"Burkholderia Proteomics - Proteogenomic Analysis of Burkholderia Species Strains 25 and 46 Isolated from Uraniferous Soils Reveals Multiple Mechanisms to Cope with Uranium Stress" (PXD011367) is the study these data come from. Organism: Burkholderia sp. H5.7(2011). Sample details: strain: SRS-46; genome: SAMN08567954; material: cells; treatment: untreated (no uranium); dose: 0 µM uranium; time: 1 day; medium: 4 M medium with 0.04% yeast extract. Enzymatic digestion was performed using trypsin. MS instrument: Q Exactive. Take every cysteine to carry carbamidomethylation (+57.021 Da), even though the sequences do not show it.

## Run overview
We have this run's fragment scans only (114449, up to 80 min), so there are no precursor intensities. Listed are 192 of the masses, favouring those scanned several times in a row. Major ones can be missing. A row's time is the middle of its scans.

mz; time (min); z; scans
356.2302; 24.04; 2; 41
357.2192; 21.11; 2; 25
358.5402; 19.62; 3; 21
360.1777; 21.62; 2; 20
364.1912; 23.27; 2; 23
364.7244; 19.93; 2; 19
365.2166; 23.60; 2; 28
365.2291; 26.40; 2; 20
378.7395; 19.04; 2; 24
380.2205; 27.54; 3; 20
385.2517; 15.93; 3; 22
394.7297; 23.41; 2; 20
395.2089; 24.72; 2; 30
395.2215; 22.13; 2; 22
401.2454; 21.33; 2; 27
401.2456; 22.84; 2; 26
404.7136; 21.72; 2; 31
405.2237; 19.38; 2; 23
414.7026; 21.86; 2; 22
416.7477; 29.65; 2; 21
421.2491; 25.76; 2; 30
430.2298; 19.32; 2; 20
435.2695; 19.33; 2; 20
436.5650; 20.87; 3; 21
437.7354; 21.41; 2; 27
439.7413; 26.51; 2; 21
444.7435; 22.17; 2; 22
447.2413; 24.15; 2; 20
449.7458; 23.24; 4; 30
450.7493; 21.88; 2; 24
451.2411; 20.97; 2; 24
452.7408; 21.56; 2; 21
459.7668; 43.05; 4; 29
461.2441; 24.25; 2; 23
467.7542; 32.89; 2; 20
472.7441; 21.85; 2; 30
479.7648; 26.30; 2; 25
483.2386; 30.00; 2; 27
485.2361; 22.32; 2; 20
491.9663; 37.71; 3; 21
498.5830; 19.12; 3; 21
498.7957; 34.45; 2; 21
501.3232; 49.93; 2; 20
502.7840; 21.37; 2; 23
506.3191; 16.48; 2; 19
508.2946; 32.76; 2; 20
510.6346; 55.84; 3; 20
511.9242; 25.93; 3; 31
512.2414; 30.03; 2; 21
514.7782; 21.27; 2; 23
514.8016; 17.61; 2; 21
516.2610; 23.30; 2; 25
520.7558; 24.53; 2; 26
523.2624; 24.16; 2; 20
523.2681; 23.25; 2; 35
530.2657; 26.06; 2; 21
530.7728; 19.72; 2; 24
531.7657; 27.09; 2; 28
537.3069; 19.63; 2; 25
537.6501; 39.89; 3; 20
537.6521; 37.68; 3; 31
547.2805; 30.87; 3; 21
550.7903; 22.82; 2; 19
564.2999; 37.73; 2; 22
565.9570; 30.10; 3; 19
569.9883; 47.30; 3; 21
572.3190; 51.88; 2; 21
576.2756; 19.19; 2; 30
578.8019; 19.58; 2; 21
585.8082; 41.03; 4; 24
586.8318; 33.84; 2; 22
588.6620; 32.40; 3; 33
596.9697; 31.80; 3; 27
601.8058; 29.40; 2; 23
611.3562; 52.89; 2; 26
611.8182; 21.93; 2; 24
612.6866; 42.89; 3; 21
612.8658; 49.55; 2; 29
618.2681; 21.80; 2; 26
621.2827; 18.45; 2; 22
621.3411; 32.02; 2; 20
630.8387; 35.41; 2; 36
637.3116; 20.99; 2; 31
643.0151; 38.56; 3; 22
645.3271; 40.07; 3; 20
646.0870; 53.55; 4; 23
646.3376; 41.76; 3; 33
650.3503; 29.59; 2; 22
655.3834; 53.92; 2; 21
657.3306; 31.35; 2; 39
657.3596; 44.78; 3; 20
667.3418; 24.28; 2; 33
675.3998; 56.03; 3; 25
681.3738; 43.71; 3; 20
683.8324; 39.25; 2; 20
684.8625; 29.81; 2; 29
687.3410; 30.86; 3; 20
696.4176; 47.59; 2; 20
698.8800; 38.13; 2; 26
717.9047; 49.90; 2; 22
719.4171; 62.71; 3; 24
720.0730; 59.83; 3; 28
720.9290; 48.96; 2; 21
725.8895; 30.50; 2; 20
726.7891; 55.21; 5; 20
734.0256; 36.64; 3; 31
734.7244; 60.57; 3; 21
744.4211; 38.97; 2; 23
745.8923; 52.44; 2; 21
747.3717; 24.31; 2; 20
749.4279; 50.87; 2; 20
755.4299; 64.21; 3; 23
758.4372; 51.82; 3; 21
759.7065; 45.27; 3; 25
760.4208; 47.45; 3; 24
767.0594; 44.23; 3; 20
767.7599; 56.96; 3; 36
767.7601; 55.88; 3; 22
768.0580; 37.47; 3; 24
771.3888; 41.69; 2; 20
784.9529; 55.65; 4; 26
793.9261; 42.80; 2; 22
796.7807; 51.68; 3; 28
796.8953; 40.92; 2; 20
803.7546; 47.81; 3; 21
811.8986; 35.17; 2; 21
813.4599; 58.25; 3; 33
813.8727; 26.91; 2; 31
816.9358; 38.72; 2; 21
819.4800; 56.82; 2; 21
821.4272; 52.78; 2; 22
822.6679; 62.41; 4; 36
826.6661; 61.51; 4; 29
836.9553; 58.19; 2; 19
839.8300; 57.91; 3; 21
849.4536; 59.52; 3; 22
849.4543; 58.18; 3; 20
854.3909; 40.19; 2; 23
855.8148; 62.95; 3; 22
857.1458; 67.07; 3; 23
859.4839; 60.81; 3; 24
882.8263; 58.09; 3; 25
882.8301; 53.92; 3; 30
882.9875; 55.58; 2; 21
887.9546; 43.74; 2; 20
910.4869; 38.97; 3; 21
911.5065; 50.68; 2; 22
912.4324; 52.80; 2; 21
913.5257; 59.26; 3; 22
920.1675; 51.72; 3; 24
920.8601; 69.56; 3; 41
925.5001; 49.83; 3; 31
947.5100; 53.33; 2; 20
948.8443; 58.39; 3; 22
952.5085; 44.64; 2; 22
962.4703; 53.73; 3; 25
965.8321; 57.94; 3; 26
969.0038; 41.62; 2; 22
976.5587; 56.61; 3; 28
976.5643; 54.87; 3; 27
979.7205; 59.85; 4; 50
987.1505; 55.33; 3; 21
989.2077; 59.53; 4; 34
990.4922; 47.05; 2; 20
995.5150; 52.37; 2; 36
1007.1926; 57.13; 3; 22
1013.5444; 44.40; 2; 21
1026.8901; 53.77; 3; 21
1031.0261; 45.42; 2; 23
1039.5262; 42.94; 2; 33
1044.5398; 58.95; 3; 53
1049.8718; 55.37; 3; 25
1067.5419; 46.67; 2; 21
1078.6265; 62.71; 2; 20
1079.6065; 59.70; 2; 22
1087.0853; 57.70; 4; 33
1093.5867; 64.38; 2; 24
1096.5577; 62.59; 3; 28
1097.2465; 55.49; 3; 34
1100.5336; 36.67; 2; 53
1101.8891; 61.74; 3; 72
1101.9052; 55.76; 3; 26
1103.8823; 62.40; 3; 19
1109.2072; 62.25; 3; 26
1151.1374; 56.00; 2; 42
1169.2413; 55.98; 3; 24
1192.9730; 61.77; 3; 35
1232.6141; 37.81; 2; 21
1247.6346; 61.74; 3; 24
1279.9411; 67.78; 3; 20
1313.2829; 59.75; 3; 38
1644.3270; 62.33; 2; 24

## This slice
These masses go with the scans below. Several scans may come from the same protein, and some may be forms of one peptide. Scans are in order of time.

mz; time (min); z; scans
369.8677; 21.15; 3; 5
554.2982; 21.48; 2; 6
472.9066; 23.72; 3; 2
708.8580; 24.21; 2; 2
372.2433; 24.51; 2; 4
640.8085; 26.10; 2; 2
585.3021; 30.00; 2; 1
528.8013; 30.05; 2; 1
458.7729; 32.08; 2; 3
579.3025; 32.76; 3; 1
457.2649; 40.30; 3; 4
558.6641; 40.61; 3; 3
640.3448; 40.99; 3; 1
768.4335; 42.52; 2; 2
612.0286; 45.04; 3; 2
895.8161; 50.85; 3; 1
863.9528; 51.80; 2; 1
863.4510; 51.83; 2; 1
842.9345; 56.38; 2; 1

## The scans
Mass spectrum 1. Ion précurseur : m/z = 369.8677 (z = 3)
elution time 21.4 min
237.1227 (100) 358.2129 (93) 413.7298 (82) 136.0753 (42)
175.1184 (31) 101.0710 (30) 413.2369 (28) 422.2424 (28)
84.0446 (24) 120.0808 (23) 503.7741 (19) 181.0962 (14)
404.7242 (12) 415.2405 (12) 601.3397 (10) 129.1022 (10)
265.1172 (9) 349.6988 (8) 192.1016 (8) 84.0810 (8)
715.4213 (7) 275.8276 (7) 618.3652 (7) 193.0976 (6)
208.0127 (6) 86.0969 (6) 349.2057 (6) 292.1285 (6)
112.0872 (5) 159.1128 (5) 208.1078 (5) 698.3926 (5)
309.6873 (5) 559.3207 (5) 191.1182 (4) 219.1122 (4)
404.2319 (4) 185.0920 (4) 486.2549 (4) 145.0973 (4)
Best candidate: TYQPSVTRR
Reliability: almost certain
Protein: Large ribosomal subunit protein bL34 (rpmH, A0A081V8F3, Burkholderia cepacia)
Identified fragments:
- 84.0446: imm(Q-NH3)
- 101.0710: imm(Q)
- 112.0872: imm(R-NH3)
- 136.0753: imm(Y)
- 175.1184: y1
- 185.0920: internal PS
- 237.1227: a2
- 265.1172: b2
- 292.1285: internal YQ
- 309.6873: y5²⁺
- 349.2057: y6-H2O²⁺
- 349.6988: y6-NH3²⁺
- 358.2129: y6²⁺
- 413.2369: y7-H2O²⁺
- 413.7298: y7-NH3²⁺
- 415.2405: y3-NH3
- 422.2424: y7²⁺
- 503.7741: y8²⁺
- 601.3397: y5-NH3
- 618.3652: y5
- 698.3926: y6-NH3
- 715.4213: y6

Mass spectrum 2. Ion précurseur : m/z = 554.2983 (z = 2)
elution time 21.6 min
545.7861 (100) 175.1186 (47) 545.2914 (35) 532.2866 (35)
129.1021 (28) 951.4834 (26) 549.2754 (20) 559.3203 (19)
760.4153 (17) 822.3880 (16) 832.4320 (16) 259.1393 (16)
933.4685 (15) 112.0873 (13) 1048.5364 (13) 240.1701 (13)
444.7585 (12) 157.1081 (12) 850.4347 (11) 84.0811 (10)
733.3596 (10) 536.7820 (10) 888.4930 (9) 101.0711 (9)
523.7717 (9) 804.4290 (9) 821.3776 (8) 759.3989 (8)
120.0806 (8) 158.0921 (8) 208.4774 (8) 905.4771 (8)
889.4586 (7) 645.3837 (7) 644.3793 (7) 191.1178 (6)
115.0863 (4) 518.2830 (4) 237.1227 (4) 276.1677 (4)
Best candidate: RTYQPSVTR
Reliability: almost certain
Protein: Large ribosomal subunit protein bL34 (rpmH, A0A081V8F3, Burkholderia cepacia)
Identified fragments:
- 101.0711: imm(Q)
- 112.0873: imm(R-NH3)
- 157.1081: y1-H2O
- 158.0921: y1-NH3
- 175.1186: y1
- 259.1393: y2-NH3
- 276.1677: y2
- 545.2914: p-H2O²⁺
- 545.7861: p-NH3²⁺
- 549.2754: b4
- 559.3203: y5
- 733.3596: b6
- 804.4290: a7
- 832.4320: b7
- 850.4347: y7
- 905.4771: a8
- 933.4685: b8
- 951.4834: y8

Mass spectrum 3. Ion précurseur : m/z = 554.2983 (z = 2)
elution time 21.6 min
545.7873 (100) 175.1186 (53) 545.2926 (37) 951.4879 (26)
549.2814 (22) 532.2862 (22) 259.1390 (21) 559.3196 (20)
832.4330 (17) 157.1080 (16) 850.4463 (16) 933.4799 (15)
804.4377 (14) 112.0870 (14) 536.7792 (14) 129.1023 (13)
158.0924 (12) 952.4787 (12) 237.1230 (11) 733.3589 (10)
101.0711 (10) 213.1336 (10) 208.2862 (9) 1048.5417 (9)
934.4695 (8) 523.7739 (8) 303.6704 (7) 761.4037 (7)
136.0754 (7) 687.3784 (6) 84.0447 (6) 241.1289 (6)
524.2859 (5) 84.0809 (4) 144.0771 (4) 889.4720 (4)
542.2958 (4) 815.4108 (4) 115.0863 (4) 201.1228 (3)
The same precursor as scan 2 and at about the same time. The peaks in common include scan 2's b4, b6, b7, b8, y1, y5, y7 and y8.
Best candidate: RTYQPSVTR
Reliability: almost certain
Protein: Large ribosomal subunit protein bL34 (rpmH, A0A081V8F3, Burkholderia cepacia)
Identified fragments:
- 84.0447: imm(Q-NH3)
- 101.0711: imm(Q)
- 112.0870: imm(R-NH3)
- 136.0754: imm(Y)
- 157.1080: y1-H2O
- 158.0924: y1-NH3
- 175.1186: y1
- 201.1228: internal VT
- 241.1289: b2-NH3
- 259.1390: y2-NH3
- 542.2958: y5-NH3
- 545.2926: p-H2O²⁺
- 545.7873: p-NH3²⁺
- 549.2814: b4
- 559.3196: y5
- 687.3784: y6
- 733.3589: b6
- 804.4377: a7
- 815.4108: b7-NH3
- 832.4330: b7
- 850.4463: y7
- 933.4799: b8
- 934.4695: y8-NH3
- 951.4879: y8

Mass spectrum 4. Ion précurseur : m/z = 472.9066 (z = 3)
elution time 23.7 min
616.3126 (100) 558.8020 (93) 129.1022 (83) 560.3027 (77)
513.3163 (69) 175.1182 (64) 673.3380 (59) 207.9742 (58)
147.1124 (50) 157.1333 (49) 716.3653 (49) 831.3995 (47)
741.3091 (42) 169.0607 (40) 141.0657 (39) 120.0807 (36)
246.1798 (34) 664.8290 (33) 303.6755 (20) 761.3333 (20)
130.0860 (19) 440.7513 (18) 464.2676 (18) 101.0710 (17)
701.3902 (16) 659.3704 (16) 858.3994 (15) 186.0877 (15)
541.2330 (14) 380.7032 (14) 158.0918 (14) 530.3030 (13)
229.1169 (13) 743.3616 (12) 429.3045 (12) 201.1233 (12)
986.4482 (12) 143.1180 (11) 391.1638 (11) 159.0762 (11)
Best candidate: ANDTRAEVADQVK
Reliability: almost certain
Protein: NAD(P) transhydrogenase subunit alpha (JAO13_17065, A0A8I1AVI9, Burkholderia cepacia)
Identified fragments:
- 101.0710: imm(Q)
- 129.1022: y1-H2O
- 130.0860: y1-NH3
- 147.1124: y1
- 158.0918: a2
- 169.0607: b2-NH3
- 186.0877: b2
- 201.1233: internal EV-CO
- 229.1169: internal EV
- 246.1798: y2
- 541.2330: b5-NH3
- 558.8020: y10²⁺
- 560.3027: y5
- 616.3126: y11²⁺
- 659.3704: y6
- 664.8290: y12-NH3²⁺
- 673.3380: y12²⁺
- 741.3091: b7-NH3

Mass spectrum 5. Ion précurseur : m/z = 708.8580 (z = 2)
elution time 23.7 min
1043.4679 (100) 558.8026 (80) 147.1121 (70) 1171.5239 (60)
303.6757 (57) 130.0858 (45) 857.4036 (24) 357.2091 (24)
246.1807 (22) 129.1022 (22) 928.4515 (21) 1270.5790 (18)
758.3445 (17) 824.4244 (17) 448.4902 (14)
The same neutral mass as scan 4, in a different charge state and at about the same time. Recurring here: scan 4's y1, y2 and y10²⁺.
Best candidate: ANDTRAEVADQVK
Reliability: almost certain
Protein: NAD(P) transhydrogenase subunit alpha (JAO13_17065, A0A8I1AVI9, Burkholderia cepacia)
Identified fragments:
- 129.1022: y1-H2O
- 130.0858: y1-NH3
- 147.1121: y1
- 246.1807: y2
- 357.2091: y3-NH3
- 558.8026: y10²⁺
- 758.3445: b7
- 857.4036: b8
- 928.4515: b9
- 1043.4679: b10
- 1171.5239: b11
- 1270.5790: b12

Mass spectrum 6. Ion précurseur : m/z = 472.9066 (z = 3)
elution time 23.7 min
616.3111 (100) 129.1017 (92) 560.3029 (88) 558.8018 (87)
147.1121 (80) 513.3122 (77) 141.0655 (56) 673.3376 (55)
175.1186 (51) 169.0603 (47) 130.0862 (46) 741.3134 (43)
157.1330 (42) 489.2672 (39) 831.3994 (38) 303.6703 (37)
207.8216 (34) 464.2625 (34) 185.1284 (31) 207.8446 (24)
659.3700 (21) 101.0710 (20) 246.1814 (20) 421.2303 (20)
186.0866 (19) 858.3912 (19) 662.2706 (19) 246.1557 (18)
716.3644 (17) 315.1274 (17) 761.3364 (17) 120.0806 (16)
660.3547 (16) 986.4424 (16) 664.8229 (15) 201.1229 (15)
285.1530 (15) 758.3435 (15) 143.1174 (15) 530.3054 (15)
Same precursor as scan 4 and at about the same time. Recurring here: that scan's b2, y1, y2, y5, y6, y10²⁺, y11²⁺ and y12²⁺.
Best candidate: ANDTRAEVADQVK
Reliability: almost certain
Protein: NAD(P) transhydrogenase subunit alpha (JAO13_17065, A0A8I1AVI9, Burkholderia cepacia)
Identified fragments:
- 101.0710: imm(Q)
- 129.1017: y1-H2O
- 130.0862: y1-NH3
- 147.1121: y1
- 169.0603: b2-NH3
- 186.0866: b2
- 246.1814: y2
- 315.1274: internal ADQ
- 489.2672: y4
- 558.8018: y10²⁺
- 560.3029: y5
- 616.3111: y11²⁺
- 659.3700: y6
- 664.8229: y12-NH3²⁺
- 673.3376: y12²⁺
- 741.3134: b7-NH3
- 758.3435: b7

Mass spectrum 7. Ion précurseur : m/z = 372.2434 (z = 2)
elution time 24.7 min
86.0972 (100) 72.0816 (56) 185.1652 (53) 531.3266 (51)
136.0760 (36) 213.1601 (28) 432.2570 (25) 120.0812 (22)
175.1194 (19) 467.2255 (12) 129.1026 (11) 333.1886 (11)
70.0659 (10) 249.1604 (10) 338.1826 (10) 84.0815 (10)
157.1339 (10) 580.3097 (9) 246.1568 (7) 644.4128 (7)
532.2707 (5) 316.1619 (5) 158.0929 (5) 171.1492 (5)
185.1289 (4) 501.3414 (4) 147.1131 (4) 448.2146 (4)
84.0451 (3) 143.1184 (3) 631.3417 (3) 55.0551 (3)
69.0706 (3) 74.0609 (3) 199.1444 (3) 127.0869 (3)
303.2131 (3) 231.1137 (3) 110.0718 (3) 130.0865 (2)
Best candidate: VLVVTGR
Reliability: almost certain
Protein: Cyclic di-GMP-binding protein (WJ33_14325, A0A103RX21, Burkholderia ubonensis)
Identified fragments:
- 72.0816: imm(V)
- 74.0609: imm(T)
- 86.0972: imm(L/I)
- 158.0929: y1-NH3
- 171.1492: internal VV-CO
- 175.1194: y1
- 185.1652: a2
- 199.1444: internal VV
- 213.1601: b2
- 316.1619: y3-NH3
- 333.1886: y3
- 432.2570: y4
- 531.3266: y5
- 644.4128: y6

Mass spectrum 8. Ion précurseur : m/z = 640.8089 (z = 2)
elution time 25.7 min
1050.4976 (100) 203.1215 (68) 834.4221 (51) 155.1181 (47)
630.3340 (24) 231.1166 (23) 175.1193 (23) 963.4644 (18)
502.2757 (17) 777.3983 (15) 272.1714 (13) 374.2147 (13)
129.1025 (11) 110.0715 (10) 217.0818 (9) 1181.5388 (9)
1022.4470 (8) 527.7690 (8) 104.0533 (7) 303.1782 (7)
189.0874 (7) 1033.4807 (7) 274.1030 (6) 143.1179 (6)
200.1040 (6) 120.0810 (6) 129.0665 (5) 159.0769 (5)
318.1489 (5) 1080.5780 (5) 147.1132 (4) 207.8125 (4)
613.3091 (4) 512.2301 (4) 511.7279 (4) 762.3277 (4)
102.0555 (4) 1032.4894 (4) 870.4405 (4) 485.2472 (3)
Best candidate: VMSEGFQQAQR
Reliability: almost certain
Protein: NAD(P) transhydrogenase subunit alpha (JAO13_17065, A0A8I1AVI9, Burkholderia cepacia)
Identified fragments:
- 102.0555: imm(E)
- 104.0533: imm(M)
- 120.0810: imm(F)
- 175.1193: y1
- 189.0874: internal SE-CO
- 200.1040: internal QA
- 203.1215: a2
- 217.0818: internal SE
- 231.1166: b2
- 274.1030: internal SEG
- 303.1782: y2
- 318.1489: b3
- 374.2147: y3
- 485.2472: y4-NH3
- 502.2757: y4
- 613.3091: y5-NH3
- 630.3340: y5
- 777.3983: y6
- 834.4221: y7
- 963.4644: y8
- 1032.4894: y9-H2O
- 1033.4807: y9-NH3
- 1050.4976: y9
- 1181.5388: y10

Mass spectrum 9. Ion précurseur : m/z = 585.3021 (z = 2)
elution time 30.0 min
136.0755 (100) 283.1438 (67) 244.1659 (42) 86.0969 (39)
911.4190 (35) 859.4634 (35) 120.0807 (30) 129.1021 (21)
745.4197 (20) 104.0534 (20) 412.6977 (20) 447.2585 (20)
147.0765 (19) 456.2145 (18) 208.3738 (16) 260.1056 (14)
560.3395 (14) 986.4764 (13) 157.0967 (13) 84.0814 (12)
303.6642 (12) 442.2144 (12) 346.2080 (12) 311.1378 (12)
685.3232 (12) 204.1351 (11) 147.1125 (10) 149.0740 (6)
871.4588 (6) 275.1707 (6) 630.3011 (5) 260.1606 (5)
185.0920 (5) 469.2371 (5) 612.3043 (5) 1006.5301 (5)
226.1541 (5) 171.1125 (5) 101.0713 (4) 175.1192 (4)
Best candidate: YFNGQITAAGK
Reliability: almost certain
Protein: NAD(P) transhydrogenase subunit alpha (JAO13_17065, A0A8I1AVI9, Burkholderia cepacia)
Identified fragments:
- 84.0814: imm(K-NH3)
- 86.0969: imm(L/I)
- 101.0713: imm(Q)
- 120.0807: imm(F)
- 129.1021: y1-H2O
- 136.0755: imm(Y)
- 147.1125: y1
- 204.1351: y2
- 275.1707: y3
- 283.1438: a2
- 311.1378: b2
- 346.2080: y4
- 447.2585: y5
- 560.3395: y6
- 745.4197: y8
- 859.4634: y9
- 1006.5301: y10

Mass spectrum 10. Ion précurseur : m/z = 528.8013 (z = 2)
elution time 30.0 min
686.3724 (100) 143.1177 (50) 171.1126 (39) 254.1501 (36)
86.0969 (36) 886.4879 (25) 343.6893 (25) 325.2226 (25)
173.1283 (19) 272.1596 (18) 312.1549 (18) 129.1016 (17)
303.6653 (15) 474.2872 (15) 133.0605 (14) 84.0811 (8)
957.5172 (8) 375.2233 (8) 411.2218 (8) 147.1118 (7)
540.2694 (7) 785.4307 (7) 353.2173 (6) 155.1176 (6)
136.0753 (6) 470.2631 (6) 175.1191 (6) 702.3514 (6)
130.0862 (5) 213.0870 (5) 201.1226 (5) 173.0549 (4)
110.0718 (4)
Best candidate: VATVPDVVEK
Reliability: almost certain
Protein: NAD(P) transhydrogenase subunit alpha (JAO13_17065, A0A8I1AVI9, Burkholderia cepacia)
Identified fragments:
- 84.0811: imm(K-NH3)
- 129.1016: y1-H2O
- 130.0862: y1-NH3
- 143.1177: a2
- 147.1118: y1
- 171.1126: b2
- 173.1283: internal TV-CO
- 201.1226: internal TV
- 213.0870: internal PD
- 254.1501: b3-H2O
- 272.1596: b3
- 312.1549: internal VPD
- 343.6893: y6²⁺
- 353.2173: b4-H2O
- 375.2233: y3
- 411.2218: internal VPDV
- 470.2631: y9-H2O²⁺
- 474.2872: y4
- 540.2694: internal PDVVE
- 686.3724: y6
- 785.4307: y7
- 886.4879: y8
- 957.5172: y9

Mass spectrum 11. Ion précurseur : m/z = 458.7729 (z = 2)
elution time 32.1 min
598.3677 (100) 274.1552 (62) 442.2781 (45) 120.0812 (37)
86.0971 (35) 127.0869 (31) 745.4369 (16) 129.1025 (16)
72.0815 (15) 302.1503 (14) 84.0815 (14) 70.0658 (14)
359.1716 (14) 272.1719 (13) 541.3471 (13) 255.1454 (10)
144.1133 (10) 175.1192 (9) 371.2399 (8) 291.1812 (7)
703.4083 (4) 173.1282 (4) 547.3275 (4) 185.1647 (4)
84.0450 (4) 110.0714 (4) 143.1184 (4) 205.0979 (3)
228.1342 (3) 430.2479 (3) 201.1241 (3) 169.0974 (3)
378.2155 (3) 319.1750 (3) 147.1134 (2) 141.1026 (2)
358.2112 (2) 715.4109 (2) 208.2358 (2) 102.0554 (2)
Best candidate: no reliable match

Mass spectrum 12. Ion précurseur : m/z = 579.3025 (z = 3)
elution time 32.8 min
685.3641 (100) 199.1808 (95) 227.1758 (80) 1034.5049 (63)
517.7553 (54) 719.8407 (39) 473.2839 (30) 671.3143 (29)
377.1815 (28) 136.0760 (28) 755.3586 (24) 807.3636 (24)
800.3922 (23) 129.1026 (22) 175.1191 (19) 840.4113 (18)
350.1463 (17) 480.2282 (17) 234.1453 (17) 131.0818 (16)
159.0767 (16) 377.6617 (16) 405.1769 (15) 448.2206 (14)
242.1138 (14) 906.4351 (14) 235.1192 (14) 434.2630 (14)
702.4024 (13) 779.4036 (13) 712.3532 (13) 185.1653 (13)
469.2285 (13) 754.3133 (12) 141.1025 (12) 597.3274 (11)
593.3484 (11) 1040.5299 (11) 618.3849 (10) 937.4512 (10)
Best candidate: LLAPSGYPHDPDAINR
Reliability: almost certain
Protein: Muramoyltetrapeptide carboxypeptidase (BW685_09375, A0A1R1JEU4, Burkholderia ubonensis)
Identified fragments:
- 136.0760: imm(Y)
- 175.1191: y1
- 199.1808: a2
- 227.1758: b2
- 235.1192: internal PH
- 242.1138: internal PSG
- 350.1463: internal PHD
- 405.1769: internal PSGY
- 469.2285: y8²⁺
- 473.2839: y4
- 480.2282: y13³⁺
- 517.7553: y9²⁺
- 671.3143: y12²⁺
- 685.3641: y6
- 719.8407: y13²⁺
- 755.3586: y14²⁺
- 800.3922: y7
- 937.4512: y8
- 1034.5049: y9
Apparently also in the isolation window: ASGDTDAKYHQVSLGADYSLSK, charge 4, m/z 579.03; its peaks: b2 159.0767, y2 234.1453, y4 434.2630, y5 597.3274, y6 712.3532, y8 840.4113, y10 1040.5299

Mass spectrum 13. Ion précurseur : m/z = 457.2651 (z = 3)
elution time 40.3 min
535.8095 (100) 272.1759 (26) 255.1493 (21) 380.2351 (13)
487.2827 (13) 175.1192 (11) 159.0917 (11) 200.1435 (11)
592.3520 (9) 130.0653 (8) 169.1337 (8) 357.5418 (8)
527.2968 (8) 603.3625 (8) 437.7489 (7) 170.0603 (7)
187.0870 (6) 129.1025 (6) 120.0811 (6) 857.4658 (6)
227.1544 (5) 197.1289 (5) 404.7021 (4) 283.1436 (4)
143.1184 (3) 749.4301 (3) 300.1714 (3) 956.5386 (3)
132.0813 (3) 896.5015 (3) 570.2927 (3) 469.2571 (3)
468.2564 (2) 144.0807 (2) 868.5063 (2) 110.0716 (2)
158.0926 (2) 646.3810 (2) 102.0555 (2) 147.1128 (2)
Best candidate: WLPVDRPIAFR
Reliability: almost certain
Protein: Cyclic di-GMP-binding protein (WJ33_14325, A0A103RX21, Burkholderia ubonensis)
Identified fragments:
- 120.0811: imm(F)
- 158.0926: y1-NH3
- 159.0917: imm(W)
- 169.1337: internal PV-CO
- 175.1192: y1
- 197.1289: internal PV
- 272.1759: a2
- 300.1714: b2
- 357.5418: y9³⁺
- 380.2351: y6²⁺
- 437.7489: y7²⁺
- 468.2564: internal PVDR
- 487.2827: y8²⁺
- 527.2968: y9-NH3²⁺
- 535.8095: y9²⁺
- 592.3520: y10²⁺
- 603.3625: y5
- 857.4658: y7-NH3
- 956.5386: y8-NH3

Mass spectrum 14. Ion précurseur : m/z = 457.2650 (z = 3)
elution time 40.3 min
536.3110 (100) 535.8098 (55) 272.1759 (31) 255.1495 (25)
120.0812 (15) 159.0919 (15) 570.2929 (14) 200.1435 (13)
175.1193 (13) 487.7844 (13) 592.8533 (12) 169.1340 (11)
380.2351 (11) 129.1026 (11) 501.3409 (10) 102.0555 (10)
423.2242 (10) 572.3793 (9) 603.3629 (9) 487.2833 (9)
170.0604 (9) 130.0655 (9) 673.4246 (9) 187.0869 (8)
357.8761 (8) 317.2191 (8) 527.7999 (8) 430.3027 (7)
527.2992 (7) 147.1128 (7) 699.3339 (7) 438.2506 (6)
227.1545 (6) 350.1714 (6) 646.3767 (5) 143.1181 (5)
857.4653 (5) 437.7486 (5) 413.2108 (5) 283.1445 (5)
Same precursor as scan 13 and at about the same time. The peaks in common include scan 13's y1, y5, y6²⁺, y7²⁺, y8²⁺ and y9²⁺.
Best candidate: WLPVDRPIAFR
Reliability: almost certain
Protein: Cyclic di-GMP-binding protein (WJ33_14325, A0A103RX21, Burkholderia ubonensis)
Identified fragments:
- 120.0812: imm(F)
- 159.0919: imm(W)
- 175.1193: y1
- 272.1759: a2
- 380.2351: y6²⁺
- 437.7486: y7²⁺
- 487.2833: y8²⁺
- 527.2992: y9-NH3²⁺
- 527.7999: y9-NH3²⁺ iso1
- 535.8098: y9²⁺
- 603.3629: y5
- 857.4653: y7-NH3

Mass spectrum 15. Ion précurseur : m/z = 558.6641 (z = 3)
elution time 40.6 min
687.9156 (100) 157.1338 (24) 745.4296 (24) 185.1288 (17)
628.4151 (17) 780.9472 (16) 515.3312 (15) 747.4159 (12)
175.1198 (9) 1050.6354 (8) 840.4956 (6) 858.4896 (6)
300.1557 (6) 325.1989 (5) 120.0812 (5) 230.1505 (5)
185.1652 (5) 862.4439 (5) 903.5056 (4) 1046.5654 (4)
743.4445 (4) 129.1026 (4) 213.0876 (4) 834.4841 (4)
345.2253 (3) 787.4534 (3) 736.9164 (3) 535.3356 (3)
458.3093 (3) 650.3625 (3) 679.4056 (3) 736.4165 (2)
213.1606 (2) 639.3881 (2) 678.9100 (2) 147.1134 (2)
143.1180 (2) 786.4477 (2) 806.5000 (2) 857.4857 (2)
Best candidate: LADPARPLPDIGLAVR
Reliability: almost certain
Protein: Muramoyltetrapeptide carboxypeptidase (BW685_09375, A0A1R1JEU4, Burkholderia ubonensis)
Identified fragments:
- 157.1338: a2
- 175.1198: y1
- 185.1288: b2
- 213.0876: internal DP
- 300.1557: b3
- 325.1989: internal PAR
- 345.2253: y3
- 458.3093: y4
- 515.3312: y5
- 535.3356: internal PARPL
- 628.4151: y6
- 639.3881: y12²⁺
- 678.9100: y13-H2O²⁺
- 679.4056: y13-NH3²⁺
- 687.9156: y13²⁺
- 736.9164: y14-NH3²⁺
- 743.4445: y7
- 745.4296: y14²⁺
- 780.9472: y15²⁺
- 834.4841: b8
- 840.4956: y8
- 1046.5654: b10
- 1050.6354: y10

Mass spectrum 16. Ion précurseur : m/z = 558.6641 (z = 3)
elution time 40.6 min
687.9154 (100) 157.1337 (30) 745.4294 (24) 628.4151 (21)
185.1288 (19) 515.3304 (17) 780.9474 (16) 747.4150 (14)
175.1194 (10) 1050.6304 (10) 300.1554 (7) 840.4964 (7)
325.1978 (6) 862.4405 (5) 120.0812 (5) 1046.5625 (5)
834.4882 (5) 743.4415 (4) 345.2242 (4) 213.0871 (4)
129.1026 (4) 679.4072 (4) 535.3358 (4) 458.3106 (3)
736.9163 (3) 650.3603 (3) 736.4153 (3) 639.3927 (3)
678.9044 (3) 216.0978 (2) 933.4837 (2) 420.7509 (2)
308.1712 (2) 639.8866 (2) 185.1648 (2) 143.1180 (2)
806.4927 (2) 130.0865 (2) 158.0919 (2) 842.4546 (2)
Same precursor as scan 15 and at about the same time. Shared peaks include scan 15's y6, y7, y8, y10, y12²⁺, y13²⁺, y14²⁺ and y15²⁺.
Best candidate: LADPARPLPDIGLAVR
Reliability: almost certain
Protein: Muramoyltetrapeptide carboxypeptidase (BW685_09375, A0A1R1JEU4, Burkholderia ubonensis)
Identified fragments:
- 157.1337: a2
- 158.0919: y1-NH3
- 175.1194: y1
- 185.1288: b2
- 213.0871: internal DP
- 300.1554: b3
- 325.1978: internal PAR
- 345.2242: y3
- 420.7509: y8²⁺
- 458.3106: y4
- 515.3304: y5
- 535.3358: internal PARPL
- 628.4151: y6
- 639.3927: y12²⁺
- 678.9044: y13-H2O²⁺
- 679.4072: y13-NH3²⁺
- 687.9154: y13²⁺
- 736.9163: y14-NH3²⁺
- 743.4415: y7
- 745.4294: y14²⁺
- 780.9474: y15²⁺
- 806.4927: a8
- 834.4882: b8
- 840.4964: y8
- 1046.5625: b10
- 1050.6304: y10

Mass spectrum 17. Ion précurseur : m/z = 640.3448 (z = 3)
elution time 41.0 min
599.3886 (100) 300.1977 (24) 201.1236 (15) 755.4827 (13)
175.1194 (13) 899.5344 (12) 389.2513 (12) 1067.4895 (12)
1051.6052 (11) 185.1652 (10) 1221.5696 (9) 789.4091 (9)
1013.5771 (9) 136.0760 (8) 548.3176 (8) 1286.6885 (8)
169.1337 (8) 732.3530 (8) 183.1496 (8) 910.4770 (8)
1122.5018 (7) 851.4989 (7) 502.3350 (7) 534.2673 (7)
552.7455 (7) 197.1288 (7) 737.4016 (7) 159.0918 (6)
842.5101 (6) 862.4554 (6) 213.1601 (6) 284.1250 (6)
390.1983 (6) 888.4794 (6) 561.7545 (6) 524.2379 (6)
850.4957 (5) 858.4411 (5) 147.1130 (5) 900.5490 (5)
Best candidate: VPADLHSWNGSGVPITLR
Reliability: almost certain
Protein: a variant or close relative of Cyclic di-GMP-binding protein (WJ33_14325, A0A103RX21, Burkholderia ubonensis)
Identified fragments:
- 159.0918: imm(W)
- 169.1337: a2
- 175.1194: y1
- 197.1288: b2
- 284.1250: internal PAD
- 300.1977: y5²⁺
- 389.2513: y3
- 502.3350: y4
- 534.2673: internal PADLH
- 599.3886: y5
- 755.4827: y7
- 842.5101: y8
- 899.5344: y9
- 910.4770: y17²⁺
- 1013.5771: y10
- 1221.5696: b12
- 1286.6885: y12

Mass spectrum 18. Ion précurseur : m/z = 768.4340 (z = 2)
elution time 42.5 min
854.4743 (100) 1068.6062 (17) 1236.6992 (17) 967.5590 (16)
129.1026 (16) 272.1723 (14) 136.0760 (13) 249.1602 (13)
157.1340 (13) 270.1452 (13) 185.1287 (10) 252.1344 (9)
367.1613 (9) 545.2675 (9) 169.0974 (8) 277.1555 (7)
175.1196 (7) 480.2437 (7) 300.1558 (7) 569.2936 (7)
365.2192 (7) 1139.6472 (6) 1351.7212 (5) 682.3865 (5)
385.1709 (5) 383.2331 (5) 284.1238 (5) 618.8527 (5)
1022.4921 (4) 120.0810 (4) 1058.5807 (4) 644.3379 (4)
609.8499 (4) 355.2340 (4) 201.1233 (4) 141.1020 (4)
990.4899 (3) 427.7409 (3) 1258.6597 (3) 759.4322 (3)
Best candidate: AIDPATLPLVSGEPR
Reliability: more likely than not
Alternatives: ALDPATLPLVSGEPR (less likely)
I/L variants: identical fragment masses.
Protein: FAA hydrolase family protein (C5615_10040, A0A2S8IX34, Burkholderia cepacia)
Identified fragments (top candidate):
- 141.1020: internal PA-CO
- 157.1340: a2
- 169.0974: internal PA
- 175.1196: y1
- 185.1287: b2
- 252.1344: internal PAT-H2O
- 270.1452: internal PAT
- 272.1723: y2
- 284.1238: internal DPA
- 300.1558: b3
- 385.1709: internal DPAT
- 427.7409: y8²⁺
- 545.2675: y5
- 569.2936: b6
- 609.8499: y12-H2O²⁺
- 618.8527: y12²⁺
- 644.3379: y6
- 854.4743: y8
- 967.5590: y9
- 1068.6062: y10
- 1139.6472: y11
- 1236.6992: y12
- 1351.7212: y13

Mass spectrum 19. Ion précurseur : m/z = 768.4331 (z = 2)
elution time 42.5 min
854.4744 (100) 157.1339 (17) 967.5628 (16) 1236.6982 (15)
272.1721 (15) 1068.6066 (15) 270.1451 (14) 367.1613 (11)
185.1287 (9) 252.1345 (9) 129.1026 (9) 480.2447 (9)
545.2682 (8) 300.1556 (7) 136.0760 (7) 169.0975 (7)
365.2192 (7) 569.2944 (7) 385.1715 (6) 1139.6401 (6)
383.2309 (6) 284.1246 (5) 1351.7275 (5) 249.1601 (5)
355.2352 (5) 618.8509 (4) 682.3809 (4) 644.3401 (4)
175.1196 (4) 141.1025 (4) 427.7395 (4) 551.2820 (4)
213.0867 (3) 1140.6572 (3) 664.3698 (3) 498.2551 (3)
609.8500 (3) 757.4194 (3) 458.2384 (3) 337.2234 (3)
Best candidate: AIDPATLPLVSGEPR
Reliability: highly likely
Alternatives: ALDPATLPLVSGEPR (less likely)
I/L variants: identical fragment masses.
Protein: FAA hydrolase family protein (C5615_10040, A0A2S8IX34, Burkholderia cepacia)
Identified fragments (top candidate):
- 141.1025: internal PA-CO
- 157.1339: a2
- 169.0975: internal PA
- 175.1196: y1
- 185.1287: b2
- 213.0867: internal DP
- 252.1345: internal PAT-H2O
- 270.1451: internal PAT
- 272.1721: y2
- 284.1246: internal DPA
- 300.1556: b3
- 383.2309: internal PATL
- 385.1715: internal DPAT
- 427.7395: y8²⁺
- 458.2384: y4
- 545.2682: y5
- 551.2820: b6-H2O
- 569.2944: b6
- 609.8500: y12-H2O²⁺
- 618.8509: y12²⁺
- 644.3401: y6
- 664.3698: b7-H2O
- 682.3809: b7
- 757.4194: y7
- 854.4744: y8
- 967.5628: y9
- 1068.6066: y10
- 1139.6401: y11
- 1236.6982: y12
- 1351.7275: y13

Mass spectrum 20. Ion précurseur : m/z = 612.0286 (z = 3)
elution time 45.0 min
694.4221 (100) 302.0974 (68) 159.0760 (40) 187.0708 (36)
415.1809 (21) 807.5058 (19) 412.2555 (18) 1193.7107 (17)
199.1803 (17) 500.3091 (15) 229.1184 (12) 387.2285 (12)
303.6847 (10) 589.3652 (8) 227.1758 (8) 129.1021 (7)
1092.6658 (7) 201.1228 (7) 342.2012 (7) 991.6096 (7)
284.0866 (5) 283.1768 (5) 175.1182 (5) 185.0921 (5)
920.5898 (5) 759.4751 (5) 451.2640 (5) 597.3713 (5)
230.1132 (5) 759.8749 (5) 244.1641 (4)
Best candidate: DADIIITTALIPGKPAPK
Reliability: almost certain
Protein: NAD(P) transhydrogenase subunit alpha (JAO13_17065, A0A8I1AVI9, Burkholderia cepacia)
Identified fragments:
- 129.1021: y1-H2O
- 159.0760: a2
- 187.0708: b2
- 199.1803: internal II-CO
- 201.1228: internal DI-CO
- 227.1758: internal II
- 229.1184: internal DI
- 244.1641: y2
- 283.1768: internal PGK
- 284.0866: b3-H2O
- 302.0974: b3
- 342.2012: internal DII
- 412.2555: y4
- 415.1809: b4
- 451.2640: internal PGKPA
- 597.3713: y6
- 694.4221: y7
- 807.5058: y8
- 920.5898: y9
- 1092.6658: y11
- 1193.7107: y12

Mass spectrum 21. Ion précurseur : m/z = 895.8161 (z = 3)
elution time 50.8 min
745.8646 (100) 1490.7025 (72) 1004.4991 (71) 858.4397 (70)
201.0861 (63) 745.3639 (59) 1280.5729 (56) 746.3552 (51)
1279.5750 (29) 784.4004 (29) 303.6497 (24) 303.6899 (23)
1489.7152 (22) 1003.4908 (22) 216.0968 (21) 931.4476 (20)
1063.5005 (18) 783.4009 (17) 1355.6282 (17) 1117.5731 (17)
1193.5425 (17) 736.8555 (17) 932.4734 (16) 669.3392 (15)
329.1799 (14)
Best candidate: unassigned

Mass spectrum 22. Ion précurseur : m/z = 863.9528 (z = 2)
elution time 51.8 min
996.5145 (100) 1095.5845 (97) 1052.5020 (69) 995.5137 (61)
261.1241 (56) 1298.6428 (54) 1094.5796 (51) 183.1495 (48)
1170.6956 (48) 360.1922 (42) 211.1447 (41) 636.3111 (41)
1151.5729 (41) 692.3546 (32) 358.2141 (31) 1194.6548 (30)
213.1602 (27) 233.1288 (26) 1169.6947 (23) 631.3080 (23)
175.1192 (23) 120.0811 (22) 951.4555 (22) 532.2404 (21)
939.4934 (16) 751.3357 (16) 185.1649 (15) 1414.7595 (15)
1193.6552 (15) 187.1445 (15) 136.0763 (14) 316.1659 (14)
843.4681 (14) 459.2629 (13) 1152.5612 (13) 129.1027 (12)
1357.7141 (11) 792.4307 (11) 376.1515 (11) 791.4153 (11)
Best candidate: VGDPYVVGFVPWYAR selected as M+2
Reliability: highly likely
Protein: Cyclic di-GMP-binding protein (WJ33_14325, A0A103RX21, Burkholderia ubonensis)
Identified fragments:
- 120.0811: imm(F)
- 129.1027: a2
- 136.0763: imm(Y)
- 175.1192: y1
- 360.1922: internal PYV
- 376.1515: internal DPY
- 459.2629: internal PYVV
- 532.2404: b5
- 631.3080: b6
- 692.3546: y5
- 791.4153: y6
- 995.5137: y8
- 996.5145: y8 iso1
- 1094.5796: y9
- 1095.5845: y9 iso1
- 1193.6552: y10
- 1194.6548: y10 iso1
- 1298.6428: b12-H2O

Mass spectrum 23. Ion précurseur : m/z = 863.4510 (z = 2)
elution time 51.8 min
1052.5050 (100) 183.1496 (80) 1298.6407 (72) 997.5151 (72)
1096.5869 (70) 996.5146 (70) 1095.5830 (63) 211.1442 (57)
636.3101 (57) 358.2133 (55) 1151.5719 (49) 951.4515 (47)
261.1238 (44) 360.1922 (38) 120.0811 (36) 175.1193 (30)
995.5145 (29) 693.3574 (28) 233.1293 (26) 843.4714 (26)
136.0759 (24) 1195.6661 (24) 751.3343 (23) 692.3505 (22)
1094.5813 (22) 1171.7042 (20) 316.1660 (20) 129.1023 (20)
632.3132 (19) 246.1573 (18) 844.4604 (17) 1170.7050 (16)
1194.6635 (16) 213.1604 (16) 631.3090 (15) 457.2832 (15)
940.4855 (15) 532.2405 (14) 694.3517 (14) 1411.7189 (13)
Best candidate: VGDPYVVGFVPWYAR selected as M+1
Reliability: highly likely
Protein: Cyclic di-GMP-binding protein (WJ33_14325, A0A103RX21, Burkholderia ubonensis)
Identified fragments:
- 120.0811: imm(F)
- 129.1023: a2
- 136.0759: imm(Y)
- 175.1193: y1
- 246.1573: y2
- 360.1922: internal PYV
- 532.2405: b5
- 631.3090: b6
- 632.3132: b6 iso1
- 692.3505: y5
- 693.3574: y5 iso1
- 995.5145: y8
- 996.5146: y8 iso1
- 997.5151: y8 iso2
- 1094.5813: y9
- 1095.5830: y9 iso1
- 1096.5869: y9 iso2

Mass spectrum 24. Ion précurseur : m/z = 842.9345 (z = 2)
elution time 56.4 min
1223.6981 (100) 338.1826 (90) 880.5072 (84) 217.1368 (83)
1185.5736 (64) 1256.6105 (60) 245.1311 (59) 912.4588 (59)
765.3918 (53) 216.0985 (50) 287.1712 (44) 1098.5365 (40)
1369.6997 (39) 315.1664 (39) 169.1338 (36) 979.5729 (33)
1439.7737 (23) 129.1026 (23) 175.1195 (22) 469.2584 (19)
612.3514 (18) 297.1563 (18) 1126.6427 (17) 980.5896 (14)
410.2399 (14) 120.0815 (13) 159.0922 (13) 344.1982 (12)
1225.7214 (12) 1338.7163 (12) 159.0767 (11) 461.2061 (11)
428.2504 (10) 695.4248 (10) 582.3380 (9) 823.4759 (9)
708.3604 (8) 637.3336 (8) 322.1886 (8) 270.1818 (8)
Best candidate: SAGVLASWFGALADYR selected as M+1
Reliability: almost certain
Protein: Cyclic di-GMP-binding protein (WJ33_14325, A0A103RX21, Burkholderia ubonensis)
Identified fragments:
- 120.0815: imm(F)
- 159.0767: b2
- 159.0922: imm(W)
- 175.1195: y1
- 216.0985: b3
- 270.1818: internal GVL
- 287.1712: a4
- 297.1563: b4-H2O
- 315.1664: b4
- 338.1826: y2
- 410.2399: b5-H2O
- 428.2504: b5
- 637.3336: y5
- 765.3918: y7
- 912.4588: y8
- 1098.5365: y9
- 1185.5736: y10
- 1256.6105: y11
- 1369.6997: y12

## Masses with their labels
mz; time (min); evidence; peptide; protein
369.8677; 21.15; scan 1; TYQPSVTRR; rpmH
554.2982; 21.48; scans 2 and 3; RTYQPSVTR; rpmH
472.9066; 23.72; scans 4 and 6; ANDTRAEVADQVK; NAD(P) transhydrogenase subunit alpha (A0A8I1AVI9)
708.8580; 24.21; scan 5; ANDTRAEVADQVK; NAD(P) transhydrogenase subunit alpha (A0A8I1AVI9)
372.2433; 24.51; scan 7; VLVVTGR; Cyclic di-GMP-binding protein (A0A103RX21)
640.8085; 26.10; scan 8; VMSEGFQQAQR; NAD(P) transhydrogenase subunit alpha (A0A8I1AVI9)
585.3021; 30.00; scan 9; YFNGQITAAGK; NAD(P) transhydrogenase subunit alpha (A0A8I1AVI9)
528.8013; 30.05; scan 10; VATVPDVVEK; NAD(P) transhydrogenase subunit alpha (A0A8I1AVI9)
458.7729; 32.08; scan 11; no label; -
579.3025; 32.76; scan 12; LLAPSGYPHDPDAINR; Muramoyltetrapeptide carboxypeptidase (A0A1R1JEU4)
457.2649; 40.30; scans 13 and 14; WLPVDRPIAFR; Cyclic di-GMP-binding protein (A0A103RX21)
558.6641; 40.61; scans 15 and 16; LADPARPLPDIGLAVR; Muramoyltetrapeptide carboxypeptidase (A0A1R1JEU4)
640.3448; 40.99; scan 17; VPADLHSWNGSGVPITLR; a variant or close relative of Cyclic di-GMP-binding protein (A0A103RX21)
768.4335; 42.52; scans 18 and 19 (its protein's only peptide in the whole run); AIDPATLPLVSGEPR; FAA hydrolase family protein (A0A2S8IX34) (rests on one peptide)
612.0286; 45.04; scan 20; DADIIITTALIPGKPAPK; NAD(P) transhydrogenase subunit alpha (A0A8I1AVI9)
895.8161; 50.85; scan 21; no label; -
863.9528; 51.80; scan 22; VGDPYVVGFVPWYAR selected as M+2; Cyclic di-GMP-binding protein (A0A103RX21)
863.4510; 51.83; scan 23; VGDPYVVGFVPWYAR selected as M+1; Cyclic di-GMP-binding protein (A0A103RX21)
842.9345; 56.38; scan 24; SAGVLASWFGALADYR selected as M+1; Cyclic di-GMP-binding protein (A0A103RX21)

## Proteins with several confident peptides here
- Scans 1, 2 and 3: 2 peptides of Large ribosomal subunit protein bL34 (rpmH, A0A081V8F3, Burkholderia cepacia). These scans cover residues 3-12 of its 44 residues.
- Scans 4, 5, 6, 8, 9, 10 and 20: 5 peptides of NAD(P) transhydrogenase subunit alpha (JAO13_17065, A0A8I1AVI9, Burkholderia cepacia). These scans cover residues 18-27, 157-167, 198-210, 234-244 and 253-270 of its 530 residues.
- Scans 7, 13, 14, 17, 22, 23 and 24: 5 peptides of Cyclic di-GMP-binding protein (WJ33_14325, A0A103RX21, Burkholderia ubonensis) or of its close relatives.
- Scans 12, 15 and 16: 2 peptides of Muramoyltetrapeptide carboxypeptidase (BW685_09375, A0A1R1JEU4, Burkholderia ubonensis). These scans cover residues 13-28 and 67-82 of its 312 residues.